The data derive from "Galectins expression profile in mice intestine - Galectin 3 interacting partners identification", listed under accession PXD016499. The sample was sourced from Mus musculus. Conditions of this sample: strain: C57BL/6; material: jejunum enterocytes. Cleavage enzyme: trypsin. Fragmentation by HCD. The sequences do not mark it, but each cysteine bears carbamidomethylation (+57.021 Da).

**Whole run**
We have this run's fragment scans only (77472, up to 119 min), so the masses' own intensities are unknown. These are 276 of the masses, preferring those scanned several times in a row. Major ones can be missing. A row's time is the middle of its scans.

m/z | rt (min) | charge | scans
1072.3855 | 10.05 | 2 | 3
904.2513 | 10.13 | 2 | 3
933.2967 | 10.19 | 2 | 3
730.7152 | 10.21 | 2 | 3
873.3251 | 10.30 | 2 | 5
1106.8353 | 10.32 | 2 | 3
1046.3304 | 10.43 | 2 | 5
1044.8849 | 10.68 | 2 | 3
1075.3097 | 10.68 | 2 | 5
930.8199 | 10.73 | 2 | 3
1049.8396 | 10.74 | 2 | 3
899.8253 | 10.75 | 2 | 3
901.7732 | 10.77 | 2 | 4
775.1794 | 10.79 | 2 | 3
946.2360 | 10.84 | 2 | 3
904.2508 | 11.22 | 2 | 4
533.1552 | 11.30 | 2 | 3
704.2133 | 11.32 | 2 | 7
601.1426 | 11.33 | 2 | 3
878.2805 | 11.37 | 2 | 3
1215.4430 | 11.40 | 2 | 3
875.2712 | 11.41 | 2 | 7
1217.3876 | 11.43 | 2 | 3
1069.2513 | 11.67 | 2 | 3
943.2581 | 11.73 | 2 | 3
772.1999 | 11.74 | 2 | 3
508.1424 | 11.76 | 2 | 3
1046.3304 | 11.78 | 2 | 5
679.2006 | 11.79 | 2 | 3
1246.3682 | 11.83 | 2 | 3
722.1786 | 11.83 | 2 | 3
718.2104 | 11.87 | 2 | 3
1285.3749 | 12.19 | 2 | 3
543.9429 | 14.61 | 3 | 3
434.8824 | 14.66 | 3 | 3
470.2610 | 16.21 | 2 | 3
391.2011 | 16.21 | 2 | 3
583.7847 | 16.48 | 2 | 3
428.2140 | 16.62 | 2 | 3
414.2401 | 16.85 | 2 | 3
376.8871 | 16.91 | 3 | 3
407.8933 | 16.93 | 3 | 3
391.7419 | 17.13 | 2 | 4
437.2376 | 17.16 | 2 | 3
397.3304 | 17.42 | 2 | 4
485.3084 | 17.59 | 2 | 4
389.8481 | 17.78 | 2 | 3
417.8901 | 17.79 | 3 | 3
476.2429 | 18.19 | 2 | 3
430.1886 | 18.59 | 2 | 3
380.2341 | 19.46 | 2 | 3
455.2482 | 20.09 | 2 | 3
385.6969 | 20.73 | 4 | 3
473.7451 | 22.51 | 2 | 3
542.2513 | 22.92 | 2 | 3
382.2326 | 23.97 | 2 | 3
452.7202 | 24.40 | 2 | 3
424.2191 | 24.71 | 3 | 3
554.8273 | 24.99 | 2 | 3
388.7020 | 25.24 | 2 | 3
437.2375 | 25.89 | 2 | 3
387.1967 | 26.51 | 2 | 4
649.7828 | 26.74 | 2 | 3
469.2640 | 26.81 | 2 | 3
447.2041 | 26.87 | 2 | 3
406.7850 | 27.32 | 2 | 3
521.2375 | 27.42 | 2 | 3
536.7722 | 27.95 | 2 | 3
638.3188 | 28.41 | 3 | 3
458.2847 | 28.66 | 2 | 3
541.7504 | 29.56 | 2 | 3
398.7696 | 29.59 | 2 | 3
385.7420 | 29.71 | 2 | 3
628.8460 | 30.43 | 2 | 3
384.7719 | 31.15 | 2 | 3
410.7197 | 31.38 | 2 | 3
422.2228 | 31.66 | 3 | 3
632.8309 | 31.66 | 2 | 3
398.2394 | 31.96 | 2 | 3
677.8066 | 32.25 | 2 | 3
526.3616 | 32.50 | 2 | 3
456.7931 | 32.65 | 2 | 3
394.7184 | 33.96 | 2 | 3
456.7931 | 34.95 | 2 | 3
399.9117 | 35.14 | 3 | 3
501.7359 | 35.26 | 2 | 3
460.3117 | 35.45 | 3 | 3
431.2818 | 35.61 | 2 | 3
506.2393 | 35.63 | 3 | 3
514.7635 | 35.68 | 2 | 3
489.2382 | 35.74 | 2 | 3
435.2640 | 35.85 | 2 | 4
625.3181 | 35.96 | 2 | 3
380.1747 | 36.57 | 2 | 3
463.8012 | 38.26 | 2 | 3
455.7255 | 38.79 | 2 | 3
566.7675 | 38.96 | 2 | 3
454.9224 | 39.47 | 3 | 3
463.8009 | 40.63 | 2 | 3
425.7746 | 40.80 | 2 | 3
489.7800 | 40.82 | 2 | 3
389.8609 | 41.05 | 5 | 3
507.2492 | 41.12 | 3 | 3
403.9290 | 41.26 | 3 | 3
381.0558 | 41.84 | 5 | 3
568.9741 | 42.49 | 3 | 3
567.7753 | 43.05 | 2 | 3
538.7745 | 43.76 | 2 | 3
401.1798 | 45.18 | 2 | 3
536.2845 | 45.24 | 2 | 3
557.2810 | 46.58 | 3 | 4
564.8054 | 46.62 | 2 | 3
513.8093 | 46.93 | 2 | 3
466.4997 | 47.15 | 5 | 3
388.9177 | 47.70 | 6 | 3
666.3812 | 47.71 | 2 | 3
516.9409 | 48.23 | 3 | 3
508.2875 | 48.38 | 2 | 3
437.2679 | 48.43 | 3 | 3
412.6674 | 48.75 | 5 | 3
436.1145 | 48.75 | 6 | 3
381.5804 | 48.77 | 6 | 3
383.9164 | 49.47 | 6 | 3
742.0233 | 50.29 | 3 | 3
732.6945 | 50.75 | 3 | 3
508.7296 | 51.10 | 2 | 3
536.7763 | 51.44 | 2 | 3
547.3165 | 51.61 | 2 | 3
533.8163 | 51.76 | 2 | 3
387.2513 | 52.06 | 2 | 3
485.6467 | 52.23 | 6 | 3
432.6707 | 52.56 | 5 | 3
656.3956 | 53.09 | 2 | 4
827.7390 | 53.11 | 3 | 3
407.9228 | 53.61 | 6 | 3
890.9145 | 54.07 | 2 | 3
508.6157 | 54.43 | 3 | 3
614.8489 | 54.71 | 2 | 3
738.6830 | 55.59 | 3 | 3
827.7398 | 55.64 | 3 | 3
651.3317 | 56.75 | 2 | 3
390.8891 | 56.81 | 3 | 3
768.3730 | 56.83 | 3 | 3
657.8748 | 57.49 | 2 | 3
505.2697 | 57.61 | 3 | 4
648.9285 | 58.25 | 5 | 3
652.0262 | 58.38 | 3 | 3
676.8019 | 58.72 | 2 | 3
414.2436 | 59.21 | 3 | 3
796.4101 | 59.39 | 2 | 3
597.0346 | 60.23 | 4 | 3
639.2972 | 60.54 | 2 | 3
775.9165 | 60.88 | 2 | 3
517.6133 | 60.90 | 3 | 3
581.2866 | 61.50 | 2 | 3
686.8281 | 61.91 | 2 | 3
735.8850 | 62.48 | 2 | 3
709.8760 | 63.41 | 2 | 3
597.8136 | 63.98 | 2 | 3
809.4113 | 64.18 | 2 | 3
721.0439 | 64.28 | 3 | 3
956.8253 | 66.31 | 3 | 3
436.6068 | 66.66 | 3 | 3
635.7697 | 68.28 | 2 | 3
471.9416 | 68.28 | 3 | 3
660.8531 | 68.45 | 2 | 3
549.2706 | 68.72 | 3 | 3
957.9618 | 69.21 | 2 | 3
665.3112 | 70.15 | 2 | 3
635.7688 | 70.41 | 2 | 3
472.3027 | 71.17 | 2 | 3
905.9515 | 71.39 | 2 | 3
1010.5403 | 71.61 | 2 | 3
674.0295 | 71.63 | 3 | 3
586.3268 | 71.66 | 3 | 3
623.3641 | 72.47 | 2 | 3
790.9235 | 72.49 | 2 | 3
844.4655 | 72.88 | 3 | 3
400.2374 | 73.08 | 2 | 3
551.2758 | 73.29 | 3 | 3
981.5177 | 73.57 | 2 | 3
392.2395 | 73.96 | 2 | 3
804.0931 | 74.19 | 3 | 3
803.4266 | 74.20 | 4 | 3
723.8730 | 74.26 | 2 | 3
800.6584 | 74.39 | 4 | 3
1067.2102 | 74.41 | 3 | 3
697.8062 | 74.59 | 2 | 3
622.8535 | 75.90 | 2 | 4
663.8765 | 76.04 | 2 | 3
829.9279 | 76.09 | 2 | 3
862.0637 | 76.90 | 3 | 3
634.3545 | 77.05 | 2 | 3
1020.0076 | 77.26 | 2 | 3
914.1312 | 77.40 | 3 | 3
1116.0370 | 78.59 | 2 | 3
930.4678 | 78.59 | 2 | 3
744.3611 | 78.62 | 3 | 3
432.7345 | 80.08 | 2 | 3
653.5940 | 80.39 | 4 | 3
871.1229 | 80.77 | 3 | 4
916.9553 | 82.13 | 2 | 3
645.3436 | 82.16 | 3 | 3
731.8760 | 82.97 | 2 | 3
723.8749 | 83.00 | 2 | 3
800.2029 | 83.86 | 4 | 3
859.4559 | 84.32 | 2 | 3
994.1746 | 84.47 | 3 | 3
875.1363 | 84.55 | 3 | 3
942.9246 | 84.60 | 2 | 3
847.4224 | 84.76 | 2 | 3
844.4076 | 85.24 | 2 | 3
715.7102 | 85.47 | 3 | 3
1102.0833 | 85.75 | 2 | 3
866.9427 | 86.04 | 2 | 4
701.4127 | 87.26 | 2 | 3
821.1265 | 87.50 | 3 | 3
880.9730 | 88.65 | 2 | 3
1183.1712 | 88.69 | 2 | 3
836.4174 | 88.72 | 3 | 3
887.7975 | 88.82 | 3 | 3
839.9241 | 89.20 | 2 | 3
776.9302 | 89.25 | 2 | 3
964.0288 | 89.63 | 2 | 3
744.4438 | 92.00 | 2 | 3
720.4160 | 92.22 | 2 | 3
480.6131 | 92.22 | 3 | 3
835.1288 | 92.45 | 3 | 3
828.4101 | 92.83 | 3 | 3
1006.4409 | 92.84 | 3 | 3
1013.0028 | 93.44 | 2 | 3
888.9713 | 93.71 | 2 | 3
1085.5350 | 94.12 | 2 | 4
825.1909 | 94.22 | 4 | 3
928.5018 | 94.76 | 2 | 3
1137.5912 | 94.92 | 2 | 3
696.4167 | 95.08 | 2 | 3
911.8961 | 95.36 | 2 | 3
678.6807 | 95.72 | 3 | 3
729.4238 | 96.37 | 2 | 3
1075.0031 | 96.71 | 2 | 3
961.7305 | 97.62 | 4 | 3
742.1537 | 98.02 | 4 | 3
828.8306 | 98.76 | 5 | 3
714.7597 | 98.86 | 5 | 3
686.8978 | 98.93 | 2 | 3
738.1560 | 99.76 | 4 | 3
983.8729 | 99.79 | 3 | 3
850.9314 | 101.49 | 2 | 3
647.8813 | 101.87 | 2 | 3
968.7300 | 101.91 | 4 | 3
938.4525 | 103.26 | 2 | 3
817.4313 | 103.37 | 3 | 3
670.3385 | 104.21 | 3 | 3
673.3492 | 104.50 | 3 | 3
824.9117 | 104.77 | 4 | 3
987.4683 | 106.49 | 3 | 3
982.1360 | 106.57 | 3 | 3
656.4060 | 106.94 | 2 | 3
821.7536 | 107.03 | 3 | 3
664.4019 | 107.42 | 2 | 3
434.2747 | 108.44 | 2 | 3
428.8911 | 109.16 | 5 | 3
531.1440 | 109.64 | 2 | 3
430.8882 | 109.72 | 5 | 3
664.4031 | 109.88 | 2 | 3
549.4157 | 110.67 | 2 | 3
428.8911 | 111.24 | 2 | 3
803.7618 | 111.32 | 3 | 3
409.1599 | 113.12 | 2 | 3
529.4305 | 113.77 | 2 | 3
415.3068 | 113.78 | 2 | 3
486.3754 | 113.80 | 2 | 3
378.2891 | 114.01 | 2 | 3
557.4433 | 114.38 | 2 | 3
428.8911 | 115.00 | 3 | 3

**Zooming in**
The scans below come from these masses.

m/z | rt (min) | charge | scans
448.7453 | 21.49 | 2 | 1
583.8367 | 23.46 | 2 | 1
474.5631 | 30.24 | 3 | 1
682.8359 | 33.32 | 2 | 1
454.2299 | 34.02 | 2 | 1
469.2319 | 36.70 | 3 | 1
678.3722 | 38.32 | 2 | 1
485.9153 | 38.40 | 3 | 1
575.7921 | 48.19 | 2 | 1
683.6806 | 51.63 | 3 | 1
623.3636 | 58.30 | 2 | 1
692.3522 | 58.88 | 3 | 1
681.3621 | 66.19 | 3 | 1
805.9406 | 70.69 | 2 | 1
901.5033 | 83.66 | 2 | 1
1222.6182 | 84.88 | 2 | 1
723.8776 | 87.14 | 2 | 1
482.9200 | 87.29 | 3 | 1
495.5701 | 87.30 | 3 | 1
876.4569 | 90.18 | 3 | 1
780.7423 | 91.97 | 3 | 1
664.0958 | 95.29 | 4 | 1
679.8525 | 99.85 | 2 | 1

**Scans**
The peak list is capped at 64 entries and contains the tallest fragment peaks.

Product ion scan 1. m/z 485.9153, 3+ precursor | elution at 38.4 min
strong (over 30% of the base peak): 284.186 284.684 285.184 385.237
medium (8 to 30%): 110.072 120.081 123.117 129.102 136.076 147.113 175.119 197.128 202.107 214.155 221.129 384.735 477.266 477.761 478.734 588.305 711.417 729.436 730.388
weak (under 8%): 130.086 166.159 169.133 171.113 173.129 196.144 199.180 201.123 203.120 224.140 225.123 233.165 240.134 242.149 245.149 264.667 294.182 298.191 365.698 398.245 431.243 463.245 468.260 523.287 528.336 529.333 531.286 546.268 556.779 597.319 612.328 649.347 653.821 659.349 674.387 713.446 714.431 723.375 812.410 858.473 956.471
Assignments: Imm-Y = 136.08, y1+ = 175.12, y3+ = 463.25, y8++ = 478.73, y10++ = 556.78, y5+ = 649.35, y6+ = 812.41, y8+ = 956.47
Peptide candidates:
1) ETIGVGSYSVCKR: strong, 90%

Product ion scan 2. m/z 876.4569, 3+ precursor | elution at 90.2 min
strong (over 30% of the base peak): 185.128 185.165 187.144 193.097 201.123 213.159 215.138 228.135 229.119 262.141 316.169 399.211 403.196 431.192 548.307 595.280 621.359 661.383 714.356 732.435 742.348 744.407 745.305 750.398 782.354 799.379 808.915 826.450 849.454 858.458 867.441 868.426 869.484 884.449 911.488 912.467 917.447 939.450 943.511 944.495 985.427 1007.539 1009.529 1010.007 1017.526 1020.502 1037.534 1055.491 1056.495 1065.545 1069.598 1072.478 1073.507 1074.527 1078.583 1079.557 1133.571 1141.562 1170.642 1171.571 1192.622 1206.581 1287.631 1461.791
Assignments: a2+ = 185.17, b2+ = 213.16, y5+ = 548.31, b5+ = 595.28, y6+ = 661.38, a6+ = 714.36, y7+ = 732.44, b6+ = 742.35, y14++ = 744.41, b7-NH3+ = 782.35, b7+ = 799.38, y15++ = 808.92, y16-CH4SO++ = 826.45, y16-H2O++ = 849.45, y16++ = 858.46, y8+ = 869.48, b8+ = 912.47, b17-H2O++ = 939.45, y18++ = 943.51, y20-NH3++ = 1065.55, y10+ = 1069.60, y11+ = 1170.64
Peptide candidates:
1) VIH[Oxidation]DNFGIVEGLM[Oxidation]TTVHAITATQK: moderate, 70%

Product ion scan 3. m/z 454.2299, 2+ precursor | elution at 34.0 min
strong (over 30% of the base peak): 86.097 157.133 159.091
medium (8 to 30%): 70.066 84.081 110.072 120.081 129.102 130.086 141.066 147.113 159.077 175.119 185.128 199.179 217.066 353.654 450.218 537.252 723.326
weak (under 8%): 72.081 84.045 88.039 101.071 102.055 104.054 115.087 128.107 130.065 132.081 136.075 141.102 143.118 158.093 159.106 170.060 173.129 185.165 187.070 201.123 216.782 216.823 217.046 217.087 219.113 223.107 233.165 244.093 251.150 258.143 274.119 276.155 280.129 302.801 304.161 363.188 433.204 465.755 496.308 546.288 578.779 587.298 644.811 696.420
Assignments: Imm-E-H2O = 84.05, Imm-K-NH3 = 84.08, Imm-L/I = 86.10, Imm-E = 102.06, y1-H2O+ = 129.10, y1-NH3+ = 130.09, y1+ = 147.11, a2+ = 157.13, Imm-W = 159.09, b2+ = 185.13, y2-H2O+ = 258.14, int(WS) = 274.12, y2+ = 276.16, y6-NH3++ = 353.65, y3+ = 363.19, y4+ = 450.22, y5+ = 537.25, y6+ = 723.33
Peptide candidates:
1) ALWSSSEK: very strong, 99%

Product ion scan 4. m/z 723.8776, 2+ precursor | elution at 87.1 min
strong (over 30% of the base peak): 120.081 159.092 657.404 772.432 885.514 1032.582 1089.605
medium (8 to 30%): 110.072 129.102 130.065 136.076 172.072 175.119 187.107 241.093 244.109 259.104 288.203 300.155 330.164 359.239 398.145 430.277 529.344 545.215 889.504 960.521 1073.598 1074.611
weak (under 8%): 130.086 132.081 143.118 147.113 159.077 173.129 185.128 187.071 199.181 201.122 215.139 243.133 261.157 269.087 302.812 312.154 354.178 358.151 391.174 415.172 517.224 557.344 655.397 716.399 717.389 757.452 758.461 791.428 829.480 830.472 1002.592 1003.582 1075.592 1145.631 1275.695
Assignments: Imm-F = 120.08, Imm-W = 159.09, b2+ = 172.07, y1+ = 175.12, int(AL) = 185.13, int(WG) = 244.11, int(FL) = 261.16, y2+ = 288.20, b3+ = 358.15, y3+ = 359.24, int(WGF) = 391.17, b4-NH3+ = 398.15, b4+ = 415.17, y4+ = 430.28, y5+ = 529.34, b5-NH3+ = 545.22, y6+ = 657.40, y7+ = 772.43, y8+ = 885.51, y9+ = 1032.58, y10+ = 1089.61, y11+ = 1275.70
Peptide candidates:
1) GNWGFLDQVAALR: very strong, 99%
Probably mixed in: GNSIIMLEALERV, charge 2, m/z 722.90; its peaks: b3+ = 259.10, y7+ = 829.48, y8+ = 960.52, y9+ = 1073.60

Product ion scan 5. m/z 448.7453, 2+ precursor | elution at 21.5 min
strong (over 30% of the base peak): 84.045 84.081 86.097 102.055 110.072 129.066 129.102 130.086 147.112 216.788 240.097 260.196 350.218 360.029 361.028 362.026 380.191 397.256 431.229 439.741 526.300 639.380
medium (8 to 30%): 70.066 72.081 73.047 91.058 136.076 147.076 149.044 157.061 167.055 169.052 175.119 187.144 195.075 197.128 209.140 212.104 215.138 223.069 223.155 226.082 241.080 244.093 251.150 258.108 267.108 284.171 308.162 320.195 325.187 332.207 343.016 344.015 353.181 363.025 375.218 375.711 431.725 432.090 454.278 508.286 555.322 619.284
Assignments: Imm-E-H2O = 84.05, Imm-K-NH3 = 84.08, Imm-L/I = 86.10, a1+ = 102.06, Imm-H = 110.07, y1-H2O+ = 129.10, y1-NH3+ = 130.09, y1+ = 147.11, b2-H2O+ = 240.10, b2-NH3+ = 241.08, b2+ = 258.11, y2+ = 260.20, y5++ = 320.20, b3-H2O+ = 353.18, y6-H2O++ = 375.22, y6-NH3++ = 375.71, int(LEH) = 380.19, y3+ = 397.26, precursor-H2O++ = 439.74, y4-H2O+ = 508.29, y4+ = 526.30, b5-H2O+ = 619.28, y5+ = 639.38
Peptide candidates:
1) EQLEHIK: strong, 85%

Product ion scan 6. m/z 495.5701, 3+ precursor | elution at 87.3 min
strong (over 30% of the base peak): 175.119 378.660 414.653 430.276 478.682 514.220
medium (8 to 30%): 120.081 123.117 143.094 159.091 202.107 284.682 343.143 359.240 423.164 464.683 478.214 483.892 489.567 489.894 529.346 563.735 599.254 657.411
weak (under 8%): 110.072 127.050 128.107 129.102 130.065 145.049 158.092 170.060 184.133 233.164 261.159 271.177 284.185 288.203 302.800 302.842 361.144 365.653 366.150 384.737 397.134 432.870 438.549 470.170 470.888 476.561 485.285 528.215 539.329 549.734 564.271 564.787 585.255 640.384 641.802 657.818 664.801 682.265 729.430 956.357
Relative to scan 4, the neutral mass is about 37.95 Da heavier. Recurring here: that scan's y1+, y2+, y3+, y4+ and y5+.
Assignments: Imm-F = 120.08, y1-NH3+ = 158.09, Imm-W = 159.09, y1+ = 175.12, y2-NH3+ = 271.18, y2+ = 288.20, y3+ = 359.24, y4+ = 430.28, y11+++ = 438.55, y12+++ = 476.56, precursor-H2O+++ = 489.57, precursor-NH3+++ = 489.89, y5+ = 529.35, b8+ = 956.36
Peptide candidates:
1) GNWGFLDQVAALR with a calcium ion in place of two protons (+37.947 Da) (unlocalised): strong, 90%

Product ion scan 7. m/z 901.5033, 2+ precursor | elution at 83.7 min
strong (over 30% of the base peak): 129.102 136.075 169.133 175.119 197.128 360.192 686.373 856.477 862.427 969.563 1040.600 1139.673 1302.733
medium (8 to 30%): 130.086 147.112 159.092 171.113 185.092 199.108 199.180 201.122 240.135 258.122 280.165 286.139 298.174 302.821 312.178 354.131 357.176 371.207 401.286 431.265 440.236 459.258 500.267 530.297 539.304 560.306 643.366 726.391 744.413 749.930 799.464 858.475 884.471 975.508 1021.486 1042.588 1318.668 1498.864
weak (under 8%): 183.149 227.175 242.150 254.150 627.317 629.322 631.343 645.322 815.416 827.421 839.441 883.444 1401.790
Assignments: Imm-Y = 136.08, int(PV-CO) = 169.13, int(VA) = 171.11, y1+ = 175.12, b2-H2O+ = 185.09, int(PV) = 197.13, int(TP) = 199.11, int(ALG) = 242.15, int(TPV-H2O) = 280.17, b3-H2O+ = 286.14, int(TPV) = 298.17, y2+ = 312.18, int(PVY) = 360.19, int(LGIF) = 431.27, y3+ = 440.24, int(PVYV) = 459.26, b5+ = 500.27, int(PVYVA) = 530.30, y4+ = 539.30, b6-H2O+ = 645.32, y5+ = 686.37, y13++ = 749.93, y6+ = 799.46, y7+ = 856.48, y8+ = 969.56, y9+ = 1040.60, y10+ = 1139.67, y11+ = 1302.73, y12+ = 1401.79, y13+ = 1498.86
Peptide candidates:
1) TTTPVYVALGIFVQHR: very strong, 99%

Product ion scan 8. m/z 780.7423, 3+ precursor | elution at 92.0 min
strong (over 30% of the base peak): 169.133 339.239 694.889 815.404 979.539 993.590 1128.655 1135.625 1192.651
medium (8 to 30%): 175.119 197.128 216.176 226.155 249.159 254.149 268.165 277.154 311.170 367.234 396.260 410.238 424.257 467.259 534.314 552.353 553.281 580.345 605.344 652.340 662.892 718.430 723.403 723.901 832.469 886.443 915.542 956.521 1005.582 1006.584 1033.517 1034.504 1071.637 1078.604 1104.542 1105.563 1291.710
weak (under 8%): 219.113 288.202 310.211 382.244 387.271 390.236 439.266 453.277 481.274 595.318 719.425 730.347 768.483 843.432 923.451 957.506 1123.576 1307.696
Assignments: y1+ = 175.12, b10-H2O++ = 553.28, y5+ = 595.32, y6+ = 652.34, y7+ = 815.40, y8+ = 886.44, b8+ = 923.45, y9+ = 1033.52, y10+ = 1104.54, b10-H2O+ = 1105.56, b10+ = 1123.58, b12+ = 1307.70
Peptide candidates:
1) ILAHFPEDLSLAFAYGSAVYR: strong, 90%
Probably mixed in: LGPVGGVFNLAM[Oxidation]VLR, charge 2, m/z 779.94; its peaks: b3+ = 268.17, y2+ = 288.20, b4+ = 367.23, y3+ = 387.27, b5+ = 424.26, b6+ = 481.27, b7+ = 580.35, y5+ = 605.34, y6+ = 718.43, y7+ = 832.47, y8+ = 979.54, y9+ = 1078.60, y10+ = 1135.63, y11+ = 1192.65, y12+ = 1291.71

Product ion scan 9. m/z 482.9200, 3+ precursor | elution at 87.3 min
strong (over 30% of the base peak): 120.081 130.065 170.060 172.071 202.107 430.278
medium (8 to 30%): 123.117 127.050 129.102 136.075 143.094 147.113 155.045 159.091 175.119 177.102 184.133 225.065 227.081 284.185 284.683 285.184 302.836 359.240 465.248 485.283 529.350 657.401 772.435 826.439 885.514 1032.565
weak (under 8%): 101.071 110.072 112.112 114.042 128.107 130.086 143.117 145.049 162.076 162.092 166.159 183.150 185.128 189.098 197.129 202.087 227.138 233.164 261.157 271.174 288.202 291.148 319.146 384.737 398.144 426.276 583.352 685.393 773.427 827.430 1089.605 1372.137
Same neutral mass as scan 4, at another charge and at about the same time. Recurring here: that scan's y3+, y4+, y5+, y6+, y7+, y8+, y9+ and y10+.
Assignments: Imm-Q = 101.07, Imm-F = 120.08, b2-NH3+ = 155.05, Imm-W = 159.09, b2+ = 172.07, y1+ = 175.12, y2-NH3+ = 271.17, y2+ = 288.20, y3+ = 359.24, b4-NH3+ = 398.14, y4+ = 430.28, y5+ = 529.35, y6+ = 657.40, y7+ = 772.44, y8+ = 885.51, y9+ = 1032.57, y10+ = 1089.61
Peptide candidates:
1) GNWGFLDQVAALR: very strong, 99%

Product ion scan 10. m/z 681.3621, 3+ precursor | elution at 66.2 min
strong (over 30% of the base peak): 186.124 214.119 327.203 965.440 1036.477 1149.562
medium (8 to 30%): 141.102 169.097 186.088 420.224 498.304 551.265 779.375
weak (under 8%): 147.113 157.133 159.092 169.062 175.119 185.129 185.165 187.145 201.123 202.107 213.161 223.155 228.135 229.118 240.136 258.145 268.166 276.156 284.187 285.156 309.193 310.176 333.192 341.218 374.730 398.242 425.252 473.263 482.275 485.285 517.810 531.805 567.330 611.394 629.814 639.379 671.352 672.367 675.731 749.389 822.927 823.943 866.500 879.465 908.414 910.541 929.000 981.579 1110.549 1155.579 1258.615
Assignments: y1+ = 147.11, b2-NH3+ = 169.06, b2+ = 186.09, y2-H2O+ = 258.15, y2+ = 276.16, b3+ = 285.16, b4+ = 398.24, y12++ = 749.39, y13++ = 822.93, y7+ = 866.50, y14++ = 879.47, y15++ = 929.00, y9+ = 1155.58
Peptide candidates:
1) GQVLFDKVCEHLNLLEK: strong, 90%
Probably mixed in: NVLAGEVEMSWK, charge 2, m/z 681.84; its peaks: b2+ = 214.12, b3+ = 327.20, y2+ = 333.19, y3+ = 420.22, y4+ = 551.27, y6+ = 779.38, y7+ = 908.41, y8+ = 965.44, y9+ = 1036.48, y10+ = 1149.56

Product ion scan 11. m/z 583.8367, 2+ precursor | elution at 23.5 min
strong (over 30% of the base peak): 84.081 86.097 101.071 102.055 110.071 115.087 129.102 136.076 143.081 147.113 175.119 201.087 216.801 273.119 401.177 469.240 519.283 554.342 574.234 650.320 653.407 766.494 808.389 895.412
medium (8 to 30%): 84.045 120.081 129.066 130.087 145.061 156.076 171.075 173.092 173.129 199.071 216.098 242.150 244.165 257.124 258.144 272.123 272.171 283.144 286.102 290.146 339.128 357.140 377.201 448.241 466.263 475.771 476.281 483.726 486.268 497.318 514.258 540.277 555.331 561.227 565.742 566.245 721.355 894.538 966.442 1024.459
Assignments: Imm-Q-NH3 = 84.05, Imm-K-NH3 = 84.08, Imm-L/I = 86.10, Imm-Q = 101.07, y1-H2O+ = 129.10, y1-NH3+ = 130.09, b2+ = 145.06, y1+ = 147.11, b3+ = 273.12, b4+ = 401.18, a5+ = 486.27, y4+ = 497.32, b5+ = 514.26, y5+ = 554.34, y6+ = 653.41, y7+ = 766.49, y8+ = 894.54
Peptide candidates:
1) SGQQIVGPPRK: very strong, 99%
Probably mixed in: AAESSAMAATEK, charge 2, m/z 583.77; its peaks: b2+ = 143.08, b3+ = 272.12, y3+ = 377.20, y4+ = 448.24, y6+ = 650.32, y7+ = 721.36, y8+ = 808.39, y9+ = 895.41, y10+ = 1024.46

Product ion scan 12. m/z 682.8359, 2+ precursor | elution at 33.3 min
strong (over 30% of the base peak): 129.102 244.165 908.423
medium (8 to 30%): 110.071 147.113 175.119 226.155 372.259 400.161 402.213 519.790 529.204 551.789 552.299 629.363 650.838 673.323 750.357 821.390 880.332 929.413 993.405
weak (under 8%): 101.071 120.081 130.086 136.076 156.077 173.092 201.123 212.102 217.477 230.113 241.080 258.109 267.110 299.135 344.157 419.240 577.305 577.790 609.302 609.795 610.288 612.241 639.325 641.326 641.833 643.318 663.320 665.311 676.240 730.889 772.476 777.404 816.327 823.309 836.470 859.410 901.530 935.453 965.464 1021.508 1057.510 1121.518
Assignments: none made
Peptide candidates: no peptide assigned

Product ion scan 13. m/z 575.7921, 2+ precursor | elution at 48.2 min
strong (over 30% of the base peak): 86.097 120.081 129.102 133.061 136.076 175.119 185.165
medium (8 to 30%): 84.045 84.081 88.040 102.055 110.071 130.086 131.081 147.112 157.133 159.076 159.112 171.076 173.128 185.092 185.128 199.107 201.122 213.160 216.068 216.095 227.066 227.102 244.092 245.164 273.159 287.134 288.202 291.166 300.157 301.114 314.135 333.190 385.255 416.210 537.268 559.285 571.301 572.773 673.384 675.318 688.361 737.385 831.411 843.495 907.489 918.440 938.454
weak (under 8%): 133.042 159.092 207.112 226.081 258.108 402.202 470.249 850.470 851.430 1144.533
Assignments: Imm-Q-NH3 = 84.05, Imm-K-NH3 = 84.08, Imm-L/I = 86.10, a1+ = 88.04, y1-H2O+ = 129.10, y1-NH3+ = 130.09, y1+ = 147.11, a2+ = 216.10, b2-H2O+ = 226.08, b2-NH3+ = 227.07, b2+ = 244.09, y3-H2O+ = 273.16, y3+ = 291.17, b3+ = 301.11, y5+ = 537.27, y7-CH4SO+ = 673.38, y7+ = 737.39, y9-CH4SO+ = 843.50, y8+ = 850.47, y9+ = 907.49
Peptide candidates:
1) DQGLSIM[Oxidation]VSGK: very strong, 99%
Probably mixed in: TGFSTSPESPYTHWK, charge 3, m/z 575.60; its peaks: b2+ = 159.08, y2+ = 333.19, y3+ = 470.25, y4+ = 571.30, y6+ = 831.41, y7+ = 918.44, y9+ = 1144.53

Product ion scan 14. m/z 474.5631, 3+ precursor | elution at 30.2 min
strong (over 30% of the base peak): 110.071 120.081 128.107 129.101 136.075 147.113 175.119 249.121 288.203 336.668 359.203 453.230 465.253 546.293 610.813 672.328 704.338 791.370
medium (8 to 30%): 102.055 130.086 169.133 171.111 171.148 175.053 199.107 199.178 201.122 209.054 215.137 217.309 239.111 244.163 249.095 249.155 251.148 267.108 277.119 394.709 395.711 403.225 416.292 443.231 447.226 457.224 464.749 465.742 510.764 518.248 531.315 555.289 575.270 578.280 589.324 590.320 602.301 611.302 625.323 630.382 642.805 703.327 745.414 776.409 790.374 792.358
Assignments: Imm-E = 102.06, Imm-H = 110.07, Imm-F = 120.08, y1+ = 175.12, a2+ = 239.11, b2-H2O+ = 249.10, b2+ = 267.11, precursor-CH4SO+++ = 453.23, y10-CH4SO++ = 546.29, y10++ = 578.28, y11-CH4SO++ = 610.81, y11++ = 642.81
Peptide candidates:
1) HEAFM[Oxidation]PFSAGRR: strong, 90%

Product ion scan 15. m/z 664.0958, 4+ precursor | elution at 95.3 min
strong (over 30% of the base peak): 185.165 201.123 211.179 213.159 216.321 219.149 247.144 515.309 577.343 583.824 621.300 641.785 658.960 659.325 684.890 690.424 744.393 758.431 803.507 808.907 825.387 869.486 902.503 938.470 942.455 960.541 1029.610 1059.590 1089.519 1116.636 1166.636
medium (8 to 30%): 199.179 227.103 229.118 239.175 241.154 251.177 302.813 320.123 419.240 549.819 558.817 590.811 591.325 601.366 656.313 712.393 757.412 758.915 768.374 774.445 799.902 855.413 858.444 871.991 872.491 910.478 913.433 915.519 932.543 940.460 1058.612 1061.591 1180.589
Assignments: none made
Peptide candidates: unassigned

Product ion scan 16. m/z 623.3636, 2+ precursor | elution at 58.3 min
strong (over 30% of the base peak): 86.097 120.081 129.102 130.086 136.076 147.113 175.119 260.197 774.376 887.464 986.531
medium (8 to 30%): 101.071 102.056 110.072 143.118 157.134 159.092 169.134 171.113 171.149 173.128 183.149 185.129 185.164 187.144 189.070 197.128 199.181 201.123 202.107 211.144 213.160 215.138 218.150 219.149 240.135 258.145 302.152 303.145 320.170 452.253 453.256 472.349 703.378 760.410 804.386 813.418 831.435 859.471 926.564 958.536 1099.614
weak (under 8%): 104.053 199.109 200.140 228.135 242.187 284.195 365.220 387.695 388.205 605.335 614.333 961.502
Assignments: Imm-L/I = 86.10, Imm-E = 102.06, y1-H2O+ = 129.10, y1-NH3+ = 130.09, Imm-Y = 136.08, y1+ = 147.11, int(LV-CO) = 185.16, int(LV) = 213.16, y2-H2O+ = 242.19, y2+ = 260.20, b2-NH3+ = 303.15, b2+ = 320.17, b6++ = 387.70, y4+ = 472.35, b6+ = 774.38, a7+ = 859.47, b7+ = 887.46, y8+ = 926.56, a8+ = 958.54, b8+ = 986.53, b9+ = 1099.61
Peptide candidates:
1) YRPELDLVLK: very strong, 99%

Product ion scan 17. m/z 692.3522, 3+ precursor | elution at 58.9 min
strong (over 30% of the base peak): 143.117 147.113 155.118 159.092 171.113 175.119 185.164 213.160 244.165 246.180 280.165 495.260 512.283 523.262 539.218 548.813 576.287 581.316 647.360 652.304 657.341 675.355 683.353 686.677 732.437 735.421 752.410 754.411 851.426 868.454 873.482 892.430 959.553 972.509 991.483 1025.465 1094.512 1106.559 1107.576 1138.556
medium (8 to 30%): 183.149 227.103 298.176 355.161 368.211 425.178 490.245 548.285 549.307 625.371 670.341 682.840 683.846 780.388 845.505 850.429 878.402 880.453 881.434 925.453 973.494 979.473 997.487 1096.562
Assignments: y1+ = 147.11, b1+ = 155.12, y6++ = 368.21, y8++ = 490.25, b5-NH3+ = 495.26, b5+ = 512.28, b6+ = 625.37, precursor-NH3+++ = 686.68, y6+ = 735.42, b7+ = 754.41, b8-NH3+ = 851.43, b8+ = 868.45, y16++ = 925.45, y9+ = 1094.51, b10+ = 1096.56
Peptide candidates:
1) [Delta:H(2)C(2)]-KAGTQIENIDEDFRDGLK: strong, 85%

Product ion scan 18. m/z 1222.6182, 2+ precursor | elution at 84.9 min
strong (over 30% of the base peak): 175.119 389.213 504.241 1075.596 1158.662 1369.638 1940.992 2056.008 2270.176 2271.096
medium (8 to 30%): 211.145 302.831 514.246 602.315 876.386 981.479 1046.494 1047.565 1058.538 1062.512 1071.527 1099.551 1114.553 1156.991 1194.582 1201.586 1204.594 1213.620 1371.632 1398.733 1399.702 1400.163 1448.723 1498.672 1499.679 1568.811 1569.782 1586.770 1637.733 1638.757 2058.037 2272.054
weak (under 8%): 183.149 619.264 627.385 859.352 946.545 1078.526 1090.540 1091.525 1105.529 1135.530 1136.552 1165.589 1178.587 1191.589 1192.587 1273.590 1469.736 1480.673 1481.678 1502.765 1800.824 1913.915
Assignments: y1+ = 175.12, int(PL-CO) = 183.15, int(PL) = 211.15, y3+ = 389.21, y4+ = 504.24, y5+ = 619.26, b6+ = 627.39, y7-NH3+ = 859.35, y7+ = 876.39, b8+ = 946.55, y9+ = 1046.49, y18-NH3++ = 1062.51, b9+ = 1075.60, precursor-H2O++ = 1213.62, y12+ = 1369.64, b12+ = 1398.73, y13-H2O+ = 1480.67, y13-NH3+ = 1481.68, y13+ = 1498.67, y13+ M+1 = 1499.68, y14-NH3+ = 1637.73, y15-NH3+ = 1800.82, y16-NH3+ = 1913.92, b17+ = 1940.99, b18+ = 2056.01, y19-NH3+ = 2271.10
Peptide candidates:
1) GVFPLLYREPPEAVWADDVDR: strong, 90%

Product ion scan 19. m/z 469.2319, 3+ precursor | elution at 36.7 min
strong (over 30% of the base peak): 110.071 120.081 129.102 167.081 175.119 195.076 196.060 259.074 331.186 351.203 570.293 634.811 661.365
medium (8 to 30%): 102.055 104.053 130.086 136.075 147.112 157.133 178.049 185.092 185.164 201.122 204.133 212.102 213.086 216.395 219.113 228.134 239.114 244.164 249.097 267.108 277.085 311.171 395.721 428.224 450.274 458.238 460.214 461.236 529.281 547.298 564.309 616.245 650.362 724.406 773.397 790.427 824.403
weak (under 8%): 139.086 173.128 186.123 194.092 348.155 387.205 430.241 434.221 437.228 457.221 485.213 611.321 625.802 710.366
Relative to scan 14, this peptide measures about 15.99 Da lighter. Shared peaks include scan 14's b2+ and y1+. Moved by the same mass, divided by the ion's charge: scan 14's y10++ to 570.29, y11++ to 634.81.
Assignments: Imm-E = 102.06, Imm-M = 104.05, Imm-H = 110.07, Imm-F = 120.08, y1+ = 175.12, a2+ = 239.11, b2-H2O+ = 249.10, b2+ = 267.11, b6-H2O++ = 348.16, y7-NH3++ = 387.21, y7++ = 395.72, a4+ = 457.22, int(PFSAG) = 460.21, y8++ = 461.24, b4+ = 485.21, y5-NH3+ = 529.28, y10++ = 570.29, b5+ = 616.25, y11-H2O++ = 625.80, y11++ = 634.81, y7-NH3+ = 773.40, y7+ = 790.43
Peptide candidates:
1) HEAFMPFSAGRR: strong, 90%

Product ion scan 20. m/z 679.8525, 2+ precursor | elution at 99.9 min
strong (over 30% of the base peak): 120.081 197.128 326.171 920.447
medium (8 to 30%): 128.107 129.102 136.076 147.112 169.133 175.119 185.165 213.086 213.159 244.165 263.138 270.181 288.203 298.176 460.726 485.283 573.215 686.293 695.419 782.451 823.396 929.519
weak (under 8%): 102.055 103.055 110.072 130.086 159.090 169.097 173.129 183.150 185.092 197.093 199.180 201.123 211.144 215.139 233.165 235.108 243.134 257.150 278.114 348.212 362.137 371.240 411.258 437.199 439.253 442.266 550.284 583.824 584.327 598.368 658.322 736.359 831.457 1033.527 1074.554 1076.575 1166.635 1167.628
Assignments: Imm-E = 102.06, Imm-W = 159.09, a2+ = 169.13, y1+ = 175.12, b2+ = 197.13, a3+ = 298.18, b3+ = 326.17, a4+ = 411.26, y3+ = 437.20, b4+ = 439.25, y7++ = 460.73, y4+ = 550.28, y5+ = 736.36, y6+ = 823.40, y7+ = 920.45, y8+ = 1033.53
Peptide candidates:
1) [Delta:H(2)C(2)]-LGELPSWIMMR: strong, 85%

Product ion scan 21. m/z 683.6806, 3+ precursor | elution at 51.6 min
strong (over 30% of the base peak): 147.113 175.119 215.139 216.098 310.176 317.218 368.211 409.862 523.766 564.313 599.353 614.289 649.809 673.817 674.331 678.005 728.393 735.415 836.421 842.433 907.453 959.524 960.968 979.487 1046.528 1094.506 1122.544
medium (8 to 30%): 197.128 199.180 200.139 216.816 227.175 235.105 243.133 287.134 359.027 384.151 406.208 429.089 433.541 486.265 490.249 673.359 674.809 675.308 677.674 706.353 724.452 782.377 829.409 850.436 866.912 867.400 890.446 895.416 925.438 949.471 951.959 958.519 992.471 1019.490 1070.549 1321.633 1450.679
Compared with scan 17, this peptide measures about 26.01 Da lighter. The peaks in common include scan 17's y1+, y6+, y6++, y8++, y9+ and y16++. Shifted by that mass: that scan's b5+ to 486.27, b6+ to 599.35, b7+ to 728.39, b8+ to 842.43, b10+ to 1070.55.
Assignments: y1+ = 147.11, b2+ = 200.14, int(GTQ) = 287.13, y3+ = 317.22, y6++ = 368.21, b5+ = 486.27, y8++ = 490.25, b6+ = 599.35, precursor-H2O+++ = 677.67, precursor-NH3+++ = 678.01, b7+ = 728.39, y6+ = 735.42, y13++ = 782.38, b8+ = 842.43, y7+ = 850.44, b15++ = 866.91, b16++ = 895.42, y16++ = 925.44, b17++ = 951.96, y17++ = 960.97, y8+ = 979.49, b10+ = 1070.55, y9+ = 1094.51, y11+ = 1321.63, y12+ = 1450.68
Peptide candidates:
1) KAGTQIENIDEDFRDGLK: very strong, 99%
Probably mixed in: EISQAYYTVYK, charge 2, m/z 682.84; its peaks: b2+ = 243.13, y2+ = 310.18, y5+ = 673.36, y6+ = 836.42, y7+ = 907.45, y9+ = 1122.54

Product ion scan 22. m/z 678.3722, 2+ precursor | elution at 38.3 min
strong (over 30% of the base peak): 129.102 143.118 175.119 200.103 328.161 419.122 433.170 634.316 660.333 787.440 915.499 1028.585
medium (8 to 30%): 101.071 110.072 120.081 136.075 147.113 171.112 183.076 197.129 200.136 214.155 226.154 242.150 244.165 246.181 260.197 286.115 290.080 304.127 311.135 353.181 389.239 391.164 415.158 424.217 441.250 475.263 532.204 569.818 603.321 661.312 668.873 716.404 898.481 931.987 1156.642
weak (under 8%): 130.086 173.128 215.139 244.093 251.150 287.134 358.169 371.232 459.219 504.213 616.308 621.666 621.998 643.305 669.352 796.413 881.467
Assignments: Imm-Q = 101.07, y1+ = 175.12, b2-NH3+ = 183.08, b2+ = 200.10, b3-NH3+ = 311.14, b3+ = 328.16, b4-NH3+ = 424.22, y4+ = 475.26, y10-H2O++ = 569.82, y5+ = 603.32, y6+ = 716.40, y7+ = 787.44, y8-NH3+ = 898.48, y8+ = 915.50, y9+ = 1028.59, y10+ = 1156.64
Peptide candidates:
1) AQQIQALQSNVR: very strong, 99%

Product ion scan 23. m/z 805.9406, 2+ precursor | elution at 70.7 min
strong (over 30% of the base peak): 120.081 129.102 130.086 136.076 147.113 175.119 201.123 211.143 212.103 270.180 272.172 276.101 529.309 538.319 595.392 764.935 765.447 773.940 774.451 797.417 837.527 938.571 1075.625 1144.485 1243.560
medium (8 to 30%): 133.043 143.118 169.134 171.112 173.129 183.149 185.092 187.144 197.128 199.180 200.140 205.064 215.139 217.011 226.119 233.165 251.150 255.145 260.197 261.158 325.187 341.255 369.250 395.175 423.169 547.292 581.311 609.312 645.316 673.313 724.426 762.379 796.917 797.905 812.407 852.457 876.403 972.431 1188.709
Assignments: Imm-F = 120.08, y1+ = 175.12, b2+ = 205.06, b3-CH4SO+ = 212.10, y2-NH3+ = 255.15, y2+ = 272.17, b3+ = 276.10, a4+ = 395.18, b4+ = 423.17, y9-H2O++ = 529.31, y9++ = 538.32, y5+ = 595.39, b6-CH4SO+ = 609.31, a6+ = 645.32, b6+ = 673.31, precursor-CH4SO++ = 773.94, y7+ = 837.53, y8+ = 938.57, y9+ = 1075.63, y10+ = 1188.71
Peptide candidates:
1) GM[Oxidation]AFLHTLEPLIPR: very strong, 99%

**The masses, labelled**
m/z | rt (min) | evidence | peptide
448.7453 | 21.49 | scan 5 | EQLEHIK
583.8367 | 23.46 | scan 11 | SGQQIVGPPRK
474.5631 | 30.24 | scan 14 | HEAFM[Oxidation]PFSAGRR
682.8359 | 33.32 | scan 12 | no label
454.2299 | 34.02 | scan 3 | ALWSSSEK
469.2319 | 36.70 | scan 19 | HEAFMPFSAGRR
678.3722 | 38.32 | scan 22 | AQQIQALQSNVR
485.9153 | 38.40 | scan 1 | ETIGVGSYSVCKR
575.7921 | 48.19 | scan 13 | DQGLSIM[Oxidation]VSGK
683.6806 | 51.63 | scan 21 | KAGTQIENIDEDFRDGLK
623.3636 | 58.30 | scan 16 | YRPELDLVLK
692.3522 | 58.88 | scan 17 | [Delta:H(2)C(2)]-KAGTQIENIDEDFRDGLK
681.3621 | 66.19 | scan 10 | GQVLFDKVCEHLNLLEK
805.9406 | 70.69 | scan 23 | GM[Oxidation]AFLHTLEPLIPR
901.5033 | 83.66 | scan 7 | TTTPVYVALGIFVQHR
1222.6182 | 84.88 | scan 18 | GVFPLLYREPPEAVWADDVDR
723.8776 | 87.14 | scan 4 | GNWGFLDQVAALR
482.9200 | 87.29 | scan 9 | GNWGFLDQVAALR
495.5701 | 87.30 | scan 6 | GNWGFLDQVAALR + a calcium ion in place of two protons (+37.947 Da) (site open)
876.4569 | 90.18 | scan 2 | VIH[Oxidation]DNFGIVEGLM[Oxidation]TTVHAITATQK (uncertain)
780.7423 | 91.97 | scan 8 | ILAHFPEDLSLAFAYGSAVYR
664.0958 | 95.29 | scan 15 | no label
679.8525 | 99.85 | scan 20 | [Delta:H(2)C(2)]-LGELPSWIMMR